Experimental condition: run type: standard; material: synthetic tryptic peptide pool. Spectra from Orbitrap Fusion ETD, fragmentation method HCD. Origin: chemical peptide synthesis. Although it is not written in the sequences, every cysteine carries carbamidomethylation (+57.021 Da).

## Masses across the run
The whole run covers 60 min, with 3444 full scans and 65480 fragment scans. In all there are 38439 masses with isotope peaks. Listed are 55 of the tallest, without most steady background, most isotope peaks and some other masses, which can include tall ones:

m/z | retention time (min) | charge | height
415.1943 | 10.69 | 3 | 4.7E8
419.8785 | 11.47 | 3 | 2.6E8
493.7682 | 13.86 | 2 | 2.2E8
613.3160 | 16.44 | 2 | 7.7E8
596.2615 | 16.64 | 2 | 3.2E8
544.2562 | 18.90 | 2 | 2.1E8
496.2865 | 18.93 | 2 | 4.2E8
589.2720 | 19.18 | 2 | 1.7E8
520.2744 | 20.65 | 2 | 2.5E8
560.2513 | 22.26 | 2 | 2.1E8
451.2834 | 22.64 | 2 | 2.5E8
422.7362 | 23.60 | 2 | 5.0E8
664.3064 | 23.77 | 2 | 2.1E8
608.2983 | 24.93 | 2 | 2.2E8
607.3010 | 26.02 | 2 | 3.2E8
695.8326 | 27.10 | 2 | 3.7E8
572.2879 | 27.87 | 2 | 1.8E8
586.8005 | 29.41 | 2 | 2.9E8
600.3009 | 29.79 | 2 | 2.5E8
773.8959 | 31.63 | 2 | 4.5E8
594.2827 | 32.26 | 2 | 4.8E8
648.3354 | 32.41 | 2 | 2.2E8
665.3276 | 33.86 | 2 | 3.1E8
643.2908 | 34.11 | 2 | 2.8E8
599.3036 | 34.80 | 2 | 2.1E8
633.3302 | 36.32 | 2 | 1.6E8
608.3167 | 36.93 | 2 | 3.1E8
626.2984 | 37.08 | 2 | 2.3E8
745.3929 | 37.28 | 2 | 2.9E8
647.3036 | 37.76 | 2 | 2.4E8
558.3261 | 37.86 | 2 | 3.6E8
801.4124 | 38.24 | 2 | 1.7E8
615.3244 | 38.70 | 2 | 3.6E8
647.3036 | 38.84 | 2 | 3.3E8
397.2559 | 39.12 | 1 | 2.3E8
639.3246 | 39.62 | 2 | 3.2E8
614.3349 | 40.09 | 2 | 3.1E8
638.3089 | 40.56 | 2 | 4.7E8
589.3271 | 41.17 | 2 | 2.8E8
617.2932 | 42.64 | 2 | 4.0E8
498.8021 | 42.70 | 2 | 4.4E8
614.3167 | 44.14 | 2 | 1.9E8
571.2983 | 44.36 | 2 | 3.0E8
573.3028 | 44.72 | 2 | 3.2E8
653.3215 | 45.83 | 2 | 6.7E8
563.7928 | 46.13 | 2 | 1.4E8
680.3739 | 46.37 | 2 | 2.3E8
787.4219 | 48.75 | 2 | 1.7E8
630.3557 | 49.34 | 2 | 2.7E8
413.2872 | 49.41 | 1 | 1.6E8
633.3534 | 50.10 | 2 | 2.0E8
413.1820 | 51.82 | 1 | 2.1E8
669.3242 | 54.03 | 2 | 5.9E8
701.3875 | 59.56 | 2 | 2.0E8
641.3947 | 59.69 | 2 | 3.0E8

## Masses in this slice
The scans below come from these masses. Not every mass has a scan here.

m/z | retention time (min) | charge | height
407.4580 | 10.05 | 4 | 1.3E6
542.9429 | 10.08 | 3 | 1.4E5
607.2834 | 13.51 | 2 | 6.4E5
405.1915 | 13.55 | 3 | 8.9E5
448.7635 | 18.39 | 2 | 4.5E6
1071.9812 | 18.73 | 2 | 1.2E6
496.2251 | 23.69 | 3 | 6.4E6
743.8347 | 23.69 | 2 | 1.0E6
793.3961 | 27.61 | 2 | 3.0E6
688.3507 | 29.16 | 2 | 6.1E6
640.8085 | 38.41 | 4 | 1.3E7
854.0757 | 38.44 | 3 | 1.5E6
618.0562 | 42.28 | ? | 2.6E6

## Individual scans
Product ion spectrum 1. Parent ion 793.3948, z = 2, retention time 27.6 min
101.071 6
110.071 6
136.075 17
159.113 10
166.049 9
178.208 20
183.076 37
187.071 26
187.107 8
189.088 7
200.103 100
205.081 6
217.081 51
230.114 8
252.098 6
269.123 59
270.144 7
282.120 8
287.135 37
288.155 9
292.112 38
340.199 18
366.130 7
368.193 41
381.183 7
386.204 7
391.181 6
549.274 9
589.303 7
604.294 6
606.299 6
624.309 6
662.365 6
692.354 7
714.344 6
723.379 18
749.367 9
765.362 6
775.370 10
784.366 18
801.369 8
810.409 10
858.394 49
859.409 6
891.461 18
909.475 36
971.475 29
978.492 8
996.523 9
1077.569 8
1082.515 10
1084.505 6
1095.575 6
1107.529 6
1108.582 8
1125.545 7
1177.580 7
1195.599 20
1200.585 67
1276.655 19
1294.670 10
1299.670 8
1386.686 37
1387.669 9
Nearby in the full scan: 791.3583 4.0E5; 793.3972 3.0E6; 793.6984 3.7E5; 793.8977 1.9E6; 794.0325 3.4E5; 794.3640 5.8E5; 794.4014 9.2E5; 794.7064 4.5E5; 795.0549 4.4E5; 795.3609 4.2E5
Peptide: AQSVTQLGSHVSVSEG - 0.99
Explained peaks:
200.103 → b2
1200.585 → y12
269.123 → b3-H2O
217.081 → int. SE
858.394 → y9
368.193 → b4-H2O
292.112 → y3
1386.686 → y14
287.135 → b3
183.076 → b2-NH3
971.475 → y10
187.071 → y2-H2O
1195.599 → b12
1276.655 → b13-H2O
159.113 → int. SV-CO
1294.670 → b13
1082.515 → y11-NH3
288.155 → int. SVT
749.367 → y15-NH3^2
1387.669 → y14+i
1299.670 → y13
1108.582 → b11
230.114 → int. TQ
801.369 → y8
187.107 → int. SV
282.120 → int. GSH
189.088 → int. SE-CO
589.303 → b12-H2O^2
270.144 → int. SVT-H2O
381.183 → int. GSHV
386.204 → b4
1177.580 → b12-H2O
110.071 → immonium H
205.081 → y2
714.344 → y7
101.071 → immonium Q
391.181 → y4
859.409 → y9+i

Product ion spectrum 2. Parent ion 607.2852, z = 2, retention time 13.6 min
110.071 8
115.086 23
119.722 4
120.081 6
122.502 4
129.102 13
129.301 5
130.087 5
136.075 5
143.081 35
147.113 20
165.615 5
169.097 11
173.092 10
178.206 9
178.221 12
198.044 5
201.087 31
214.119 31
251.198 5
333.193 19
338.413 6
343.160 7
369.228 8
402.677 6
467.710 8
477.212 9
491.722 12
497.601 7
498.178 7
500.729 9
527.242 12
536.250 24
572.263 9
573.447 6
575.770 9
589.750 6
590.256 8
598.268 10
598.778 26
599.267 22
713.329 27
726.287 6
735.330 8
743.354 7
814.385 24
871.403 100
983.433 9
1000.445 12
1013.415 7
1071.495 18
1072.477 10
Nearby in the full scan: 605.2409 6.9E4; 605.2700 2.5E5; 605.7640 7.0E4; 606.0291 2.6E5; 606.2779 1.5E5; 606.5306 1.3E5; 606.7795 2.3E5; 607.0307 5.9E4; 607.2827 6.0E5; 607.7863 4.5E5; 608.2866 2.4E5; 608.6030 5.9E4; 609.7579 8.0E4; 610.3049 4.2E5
Peptide: AAAEGTGGEHWK - 0.99
Explained peaks:
871.403 → y8
143.081 → b2
214.119 → b3
201.087 → int. AE
713.329 → y6
598.778 → precursor-NH3^2
814.385 → y7
536.250 → y10^2
115.086 → a2
147.113 → y1
333.193 → y2
1071.495 → y10
129.102 → y1-H2O
1000.445 → y9
527.242 → y10-H2O^2
491.722 → y9-H2O^2
173.092 → int. AE-CO
598.268 → precursor-H2O^2
500.729 → y9^2
983.433 → y9-NH3
110.071 → immonium H
343.160 → b4
130.087 → y1-NH3

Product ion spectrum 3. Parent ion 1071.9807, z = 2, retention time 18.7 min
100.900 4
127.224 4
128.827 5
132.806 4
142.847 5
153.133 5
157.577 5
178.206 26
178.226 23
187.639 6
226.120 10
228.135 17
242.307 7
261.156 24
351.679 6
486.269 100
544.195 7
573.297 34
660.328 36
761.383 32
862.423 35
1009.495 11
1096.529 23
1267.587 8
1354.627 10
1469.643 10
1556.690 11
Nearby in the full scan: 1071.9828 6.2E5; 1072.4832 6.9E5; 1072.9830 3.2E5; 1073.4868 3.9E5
Peptide: LNSGNTSDSGNSFTTSSPQNK - 0.99
Explained peaks:
486.269 → y4
660.328 → y6
862.423 → y8
573.297 → y5
761.383 → y7
261.156 → y2
1096.529 → y10
228.135 → b2
1556.690 → y15
1009.495 → y9
226.120 → int. PQ
1354.627 → y13
1469.643 → y14
1267.587 → y12

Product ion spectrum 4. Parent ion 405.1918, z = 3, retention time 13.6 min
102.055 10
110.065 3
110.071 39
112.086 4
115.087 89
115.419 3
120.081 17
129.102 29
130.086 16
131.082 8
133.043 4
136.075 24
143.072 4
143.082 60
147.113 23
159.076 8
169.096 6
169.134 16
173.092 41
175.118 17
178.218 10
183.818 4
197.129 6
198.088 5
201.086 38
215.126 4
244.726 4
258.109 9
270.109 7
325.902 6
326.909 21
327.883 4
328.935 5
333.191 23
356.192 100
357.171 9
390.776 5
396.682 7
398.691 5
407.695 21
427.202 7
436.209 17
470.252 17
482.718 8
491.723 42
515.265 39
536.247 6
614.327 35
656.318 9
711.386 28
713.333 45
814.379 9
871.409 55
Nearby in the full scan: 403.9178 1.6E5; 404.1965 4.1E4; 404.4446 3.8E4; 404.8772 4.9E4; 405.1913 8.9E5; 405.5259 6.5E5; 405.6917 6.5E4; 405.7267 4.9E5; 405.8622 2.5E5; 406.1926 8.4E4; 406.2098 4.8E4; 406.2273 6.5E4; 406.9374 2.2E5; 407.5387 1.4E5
Same neutral mass as scan 2, in a different charge state and at about the same time. Recurring here: scan 2's b2, y1, y2, y6, y7, y8 and y10^2.
Peptide: AAAEGTGGEHWK - 0.99
Explained peaks:
115.087 → a2
143.082 → b2
871.409 → y8
713.333 → y6
491.723 → y9-H2O^2
173.092 → int. AE-CO
110.071 → immonium H
201.086 → int. AE
129.102 → y1-H2O
333.191 → y2
147.113 → y1
407.695 → y7^2
436.209 → y8^2
470.252 → y3
130.086 → y1-NH3
102.055 → immonium E
258.109 → int. AEG
656.318 → y5
357.171 → y6^2
814.379 → y7
159.076 → int. GT
131.082 → int. GT-CO
427.202 → y8-H2O^2
536.247 → y10^2
398.691 → y7-H2O^2

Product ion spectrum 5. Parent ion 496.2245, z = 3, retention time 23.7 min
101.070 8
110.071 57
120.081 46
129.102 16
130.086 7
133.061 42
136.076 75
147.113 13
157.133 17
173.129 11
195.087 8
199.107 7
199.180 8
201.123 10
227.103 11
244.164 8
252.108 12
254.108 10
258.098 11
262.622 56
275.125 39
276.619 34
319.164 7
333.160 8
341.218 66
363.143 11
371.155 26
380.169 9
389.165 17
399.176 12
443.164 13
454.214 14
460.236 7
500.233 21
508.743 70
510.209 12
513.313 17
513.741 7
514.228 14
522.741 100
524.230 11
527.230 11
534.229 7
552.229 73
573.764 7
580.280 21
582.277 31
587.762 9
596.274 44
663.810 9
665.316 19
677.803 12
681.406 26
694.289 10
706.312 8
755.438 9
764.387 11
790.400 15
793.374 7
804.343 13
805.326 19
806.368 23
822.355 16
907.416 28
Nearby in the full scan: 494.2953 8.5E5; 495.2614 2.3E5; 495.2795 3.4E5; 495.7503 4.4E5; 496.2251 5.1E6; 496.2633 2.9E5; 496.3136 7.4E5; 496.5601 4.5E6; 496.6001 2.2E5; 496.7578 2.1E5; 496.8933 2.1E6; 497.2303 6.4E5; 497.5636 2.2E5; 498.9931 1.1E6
Peptide: HHNYLQNHFYGG - 0.99
Explained peaks:
522.741 → b8^2
136.076 → immonium Y
552.229 → b4
110.071 → immonium H
120.081 → immonium F
596.274 → b9^2
133.061 → y2
275.125 → b2
276.619 → b4^2
907.416 → b7
371.155 → b3-H2O
805.326 → y7-NH3
665.316 → b5
389.165 → b3
822.355 → y7
454.214 → b7^2
514.228 → b8-NH3^2
252.108 → int. HN
677.803 → b10^2
399.176 → int. NHF
524.230 → a4
527.230 → int. QNHF
694.289 → y6
380.169 → int. QNH
587.762 → b9-NH3^2
101.070 → immonium Q
333.160 → b5^2
195.087 → b3^2
706.312 → b11^2
793.374 → b6
513.741 → b8-H2O^2

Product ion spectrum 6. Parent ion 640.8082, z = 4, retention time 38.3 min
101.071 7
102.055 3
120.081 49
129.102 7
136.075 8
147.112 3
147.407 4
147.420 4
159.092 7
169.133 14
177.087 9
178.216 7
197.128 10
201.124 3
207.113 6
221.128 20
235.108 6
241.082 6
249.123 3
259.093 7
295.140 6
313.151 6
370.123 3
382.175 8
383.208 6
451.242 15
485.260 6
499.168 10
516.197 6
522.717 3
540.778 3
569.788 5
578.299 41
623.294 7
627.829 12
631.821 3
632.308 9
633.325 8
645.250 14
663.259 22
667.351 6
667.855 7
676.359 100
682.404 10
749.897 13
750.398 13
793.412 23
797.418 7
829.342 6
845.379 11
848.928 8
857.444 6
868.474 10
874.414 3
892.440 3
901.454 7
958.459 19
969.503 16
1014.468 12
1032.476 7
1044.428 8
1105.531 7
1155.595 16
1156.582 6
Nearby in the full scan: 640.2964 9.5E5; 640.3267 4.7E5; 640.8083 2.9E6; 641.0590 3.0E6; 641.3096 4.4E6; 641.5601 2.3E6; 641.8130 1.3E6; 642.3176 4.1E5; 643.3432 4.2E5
Peptide: QEEEFPSQSFPVWTADHLKER - 0.99
Explained peaks:
676.359 → y11^2
120.081 → immonium F
578.299 → y9^2
793.412 → y13^2
663.259 → b5
1155.595 → y9
969.503 → y8
451.242 → y11^3
645.250 → b5-H2O
169.133 → int. PV-CO
750.398 → y12^2+i
749.897 → y12^2
627.829 → y10^2
197.128 → int. PV
682.404 → y5
868.474 → y7
499.168 → b4-NH3
1044.428 → b9-H2O
848.928 → y14-NH3^2
633.325 → y16^3
259.093 → int. EE
159.092 → immonium W
101.071 → a1
797.418 → y6
667.855 → y11-NH3^2
241.082 → b2-NH3
485.260 → y8^2
857.444 → y14^2
667.351 → y11-H2O^2
829.342 → b7-H2O
1156.582 → y9+i
516.197 → b4
383.208 → int. PVW
295.140 → int. PSQ-H2O
235.108 → int. SF
207.113 → int. SF-CO
313.151 → int. PSQ
569.788 → y9-NH3^2
102.055 → immonium E
370.123 → b3-NH3
892.440 → y15-NH3^2

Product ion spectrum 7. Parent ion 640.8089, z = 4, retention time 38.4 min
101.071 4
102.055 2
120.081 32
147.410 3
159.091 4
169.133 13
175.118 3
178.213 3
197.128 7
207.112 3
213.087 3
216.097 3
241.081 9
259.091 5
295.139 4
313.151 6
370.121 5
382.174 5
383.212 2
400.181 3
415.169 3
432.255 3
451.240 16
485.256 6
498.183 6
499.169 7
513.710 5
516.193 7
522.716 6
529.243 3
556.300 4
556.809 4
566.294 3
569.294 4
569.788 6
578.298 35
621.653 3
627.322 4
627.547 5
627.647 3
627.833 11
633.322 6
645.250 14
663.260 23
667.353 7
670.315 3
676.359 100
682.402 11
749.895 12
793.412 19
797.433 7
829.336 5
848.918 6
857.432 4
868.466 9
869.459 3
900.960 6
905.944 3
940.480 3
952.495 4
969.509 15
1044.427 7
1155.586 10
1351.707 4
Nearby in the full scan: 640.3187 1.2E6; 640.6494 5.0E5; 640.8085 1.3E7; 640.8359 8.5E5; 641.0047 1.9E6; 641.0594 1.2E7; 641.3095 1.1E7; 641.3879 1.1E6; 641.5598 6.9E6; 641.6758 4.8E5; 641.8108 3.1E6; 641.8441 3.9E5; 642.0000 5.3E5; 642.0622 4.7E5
The same precursor as scan 6 and at about the same time. Recurring here: scan 6's y9^2, y10^2, y11^2, y11^3, y12^2, y13^2, y14^2 and y16^3.
Peptide: QEEEFPSQSFPVWTADHLKER - 0.99
Explained peaks:
676.359 → y11^2
578.298 → y9^2
120.081 → immonium F
663.260 → b5
793.412 → y13^2
451.240 → y11^3
969.509 → y8
645.250 → b5-H2O
169.133 → int. PV-CO
749.895 → y12^2
627.833 → y10^2
682.402 → y5
1155.586 → y9
241.081 → b2-NH3
868.466 → y7
499.169 → b4-NH3
197.128 → int. PV
667.353 → y11-H2O^2
516.193 → b4
1044.427 → b9-H2O
797.433 → y6
485.256 → y8^2
900.960 → y15^2
633.322 → y16^3
848.918 → y14-NH3^2
569.788 → y9-NH3^2
498.183 → b4-H2O
313.151 → int. PSQ
259.091 → int. EE
370.121 → b3-NH3
829.336 → b7-H2O
101.071 → a1
857.432 → y14^2
1351.707 → y11
295.139 → int. PSQ-H2O
569.294 → y9-H2O^2
952.495 → y8-NH3
159.091 → immonium W
400.181 → int. PSQS
670.315 → int. PVWTAD
432.255 → y3
175.118 → y1
940.480 → y16-H2O^2
216.097 → int. SQ
869.459 → y7+i
383.212 → int. PVW
102.055 → immonium E

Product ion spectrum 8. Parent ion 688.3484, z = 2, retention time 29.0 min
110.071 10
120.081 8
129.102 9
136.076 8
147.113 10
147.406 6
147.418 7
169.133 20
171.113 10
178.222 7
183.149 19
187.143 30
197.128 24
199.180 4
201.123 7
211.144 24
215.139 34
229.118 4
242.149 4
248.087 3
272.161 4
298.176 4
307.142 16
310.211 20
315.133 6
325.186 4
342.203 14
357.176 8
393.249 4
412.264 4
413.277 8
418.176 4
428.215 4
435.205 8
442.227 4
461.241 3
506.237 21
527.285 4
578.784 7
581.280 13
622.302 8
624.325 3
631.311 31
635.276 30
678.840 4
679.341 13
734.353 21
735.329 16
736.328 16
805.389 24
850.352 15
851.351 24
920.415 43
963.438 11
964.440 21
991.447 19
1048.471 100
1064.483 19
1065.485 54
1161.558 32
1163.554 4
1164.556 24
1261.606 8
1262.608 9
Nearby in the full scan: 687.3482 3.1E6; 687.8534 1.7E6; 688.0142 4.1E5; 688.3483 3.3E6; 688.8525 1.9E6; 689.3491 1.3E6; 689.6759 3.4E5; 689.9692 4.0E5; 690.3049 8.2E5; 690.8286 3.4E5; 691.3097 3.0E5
Peptide: LTIGADAVEAQCK - 0.99
Explained peaks:
1048.471 → y10
920.415 → y8
215.139 → b2
1161.558 → y11
635.276 → y5
187.143 → a2
805.389 → y7
197.128 → b2-H2O
734.353 → y6
506.237 → y4
310.211 → b3-H2O
991.447 → y9
307.142 → y2
581.280 → y11^2
679.341 → precursor-H2O^2
171.113 → int. IG
147.113 → y1
1262.608 → y12
129.102 → y1-H2O
435.205 → y3
357.176 → int. IGAD
201.123 → int. VE-CO
315.133 → int. GADA
242.149 → int. IGA
229.118 → int. VE
428.215 → int. VEAQ
272.161 → int. TIG
418.176 → y3-NH3
624.325 → b7-H2O

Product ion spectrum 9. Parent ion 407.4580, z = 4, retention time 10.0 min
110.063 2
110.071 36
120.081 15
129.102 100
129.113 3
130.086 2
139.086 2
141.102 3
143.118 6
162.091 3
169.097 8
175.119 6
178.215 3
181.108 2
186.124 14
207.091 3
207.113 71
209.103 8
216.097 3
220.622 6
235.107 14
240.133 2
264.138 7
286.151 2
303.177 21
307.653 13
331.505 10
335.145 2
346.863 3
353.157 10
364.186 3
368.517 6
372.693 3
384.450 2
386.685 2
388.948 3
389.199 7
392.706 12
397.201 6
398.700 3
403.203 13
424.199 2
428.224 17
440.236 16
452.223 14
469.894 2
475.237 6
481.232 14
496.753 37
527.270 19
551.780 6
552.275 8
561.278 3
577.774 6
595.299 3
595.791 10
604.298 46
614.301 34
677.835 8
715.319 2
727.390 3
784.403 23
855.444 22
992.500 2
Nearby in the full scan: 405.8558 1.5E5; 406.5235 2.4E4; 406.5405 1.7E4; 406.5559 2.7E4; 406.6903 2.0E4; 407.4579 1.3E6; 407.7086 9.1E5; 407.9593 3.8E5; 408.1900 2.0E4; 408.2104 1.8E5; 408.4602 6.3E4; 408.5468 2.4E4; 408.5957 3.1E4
Peptide: GKSFSQHAGLSSHQR - 0.99
Explained peaks:
207.113 → int. SF-CO
604.298 → y11^2
496.753 → y9^2
110.071 → immonium H
614.301 → y5
784.403 → y7
855.444 → y8
303.177 → y2
527.270 → y4
428.224 → y8^2
440.236 → y3
120.081 → immonium F
235.107 → int. SF
452.223 → y12^3
186.124 → b2
481.232 → y13^3
403.203 → y11^3
307.653 → y5^2
392.706 → y7^2
331.505 → y9^3
353.157 → int. SQH
595.791 → y11-NH3^2
169.097 → b2-NH3
209.103 → int. HA
552.275 → y10-NH3^2
677.835 → y12^2
264.138 → y4^2
175.119 → y1
220.622 → y3^2
551.780 → y10-H2O^2
129.113 → immonium R
216.097 → int. SQ
727.390 → y6
595.299 → y11-H2O^2
335.145 → int. SQH-H2O
992.500 → y9
424.199 → int. SQHA
286.151 → y2-NH3
386.685 → b7^2
181.108 → int. HA-CO

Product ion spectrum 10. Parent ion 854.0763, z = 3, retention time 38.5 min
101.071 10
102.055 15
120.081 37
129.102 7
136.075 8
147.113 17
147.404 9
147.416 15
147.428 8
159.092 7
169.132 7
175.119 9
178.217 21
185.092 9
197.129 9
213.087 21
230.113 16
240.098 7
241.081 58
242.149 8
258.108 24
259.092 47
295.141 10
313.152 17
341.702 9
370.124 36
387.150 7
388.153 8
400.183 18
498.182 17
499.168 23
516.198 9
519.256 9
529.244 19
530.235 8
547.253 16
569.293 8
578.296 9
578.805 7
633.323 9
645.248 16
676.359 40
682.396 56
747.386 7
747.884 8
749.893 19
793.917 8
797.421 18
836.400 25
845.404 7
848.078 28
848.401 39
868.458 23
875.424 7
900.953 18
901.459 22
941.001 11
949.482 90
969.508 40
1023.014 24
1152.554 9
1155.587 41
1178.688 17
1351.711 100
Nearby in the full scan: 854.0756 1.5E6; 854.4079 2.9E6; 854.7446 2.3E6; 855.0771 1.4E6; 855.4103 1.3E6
The same neutral mass as scan 7, at another charge and at about the same time. Recurring here: scan 7's y7, y8, y9, y9^2, y11, y11^2, y12^2 and y15^2.
Peptide: QEEEFPSQSFPVWTADHLKER - 0.99
Explained peaks:
1351.711 → y11
949.482 → y16^2
241.081 → b2-NH3
682.396 → y5
259.092 → int. EE
1155.587 → y9
969.508 → y8
676.359 → y11^2
848.401 → precursor-NH3^3
120.081 → immonium F
370.124 → b3-NH3
848.078 → precursor-H2O^3
1023.014 → y17^2
258.108 → b2
499.168 → b4-NH3
868.458 → y7
901.459 → y15^2+i
749.893 → y12^2
900.953 → y15^2
400.183 → int. PSQS
797.421 → y6
498.182 → b4-H2O
313.152 → int. PSQ
230.113 → a2
547.253 → int. PSQSF
645.248 → b5-H2O
102.055 → immonium E
101.071 → a1
295.141 → int. PSQ-H2O
341.702 → y5^2
185.092 → int. PS
516.198 → b4
175.119 → y1
578.296 → y9^2
197.129 → int. PV
569.293 → y9-H2O^2
387.150 → b3
578.805 → y9^2+i
169.132 → int. PV-CO
159.092 → immonium W
240.098 → b2-H2O

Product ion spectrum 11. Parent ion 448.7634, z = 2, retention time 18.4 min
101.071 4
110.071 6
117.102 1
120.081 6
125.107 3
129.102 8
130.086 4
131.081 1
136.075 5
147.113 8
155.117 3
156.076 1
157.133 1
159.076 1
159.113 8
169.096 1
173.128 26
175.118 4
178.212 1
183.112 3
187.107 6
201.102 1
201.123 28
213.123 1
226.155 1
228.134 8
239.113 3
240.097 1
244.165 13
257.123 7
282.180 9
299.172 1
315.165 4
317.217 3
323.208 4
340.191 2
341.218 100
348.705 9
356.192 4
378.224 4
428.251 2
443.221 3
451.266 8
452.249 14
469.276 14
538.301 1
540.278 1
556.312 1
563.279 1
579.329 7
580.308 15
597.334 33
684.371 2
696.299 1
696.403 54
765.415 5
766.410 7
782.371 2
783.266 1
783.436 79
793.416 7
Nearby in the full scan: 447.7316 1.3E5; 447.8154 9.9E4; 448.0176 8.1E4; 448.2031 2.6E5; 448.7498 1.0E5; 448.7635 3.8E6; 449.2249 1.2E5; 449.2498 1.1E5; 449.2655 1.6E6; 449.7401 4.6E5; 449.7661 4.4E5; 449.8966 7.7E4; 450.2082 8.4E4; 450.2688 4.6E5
Peptide: LSVQQPPK - 0.99
Explained peaks:
341.218 → y3
783.436 → y7
696.403 → y6
597.334 → y5
201.123 → b2
173.128 → a2
580.308 → y5-NH3
452.249 → y4-NH3
469.276 → y4
244.165 → y2
348.705 → y6^2
282.180 → b3-H2O
228.134 → int. VQ
451.266 → y4-H2O
147.113 → y1
129.102 → y1-H2O
159.113 → int. SV-CO
257.123 → int. QQ
766.410 → y7-NH3
187.107 → int. SV
101.071 → immonium Q
323.208 → y3-H2O
315.165 → int. SVQ
130.086 → y1-NH3
356.192 → int. VQQ
183.112 → b2-H2O
443.221 → int. SVQQ
340.191 → y6-NH3^2
428.251 → b4
538.301 → b5-H2O
226.155 → y2-H2O
556.312 → b5
169.096 → int. SV-H2O
299.172 → y5^2

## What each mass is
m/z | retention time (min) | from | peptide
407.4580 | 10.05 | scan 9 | GKSFSQHAGLSSHQR
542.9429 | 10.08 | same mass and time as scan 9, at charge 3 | GKSFSQHAGLSSHQR
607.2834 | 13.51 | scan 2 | AAAEGTGGEHWK
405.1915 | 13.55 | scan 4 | AAAEGTGGEHWK
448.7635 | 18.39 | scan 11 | LSVQQPPK
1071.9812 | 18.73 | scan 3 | LNSGNTSDSGNSFTTSSPQNK
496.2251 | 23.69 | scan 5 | HHNYLQNHFYGG
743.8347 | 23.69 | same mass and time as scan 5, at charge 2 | HHNYLQNHFYGG
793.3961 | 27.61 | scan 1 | AQSVTQLGSHVSVSEG
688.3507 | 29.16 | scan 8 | LTIGADAVEAQCK
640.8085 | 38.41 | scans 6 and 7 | QEEEFPSQSFPVWTADHLKER
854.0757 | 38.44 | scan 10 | QEEEFPSQSFPVWTADHLKER
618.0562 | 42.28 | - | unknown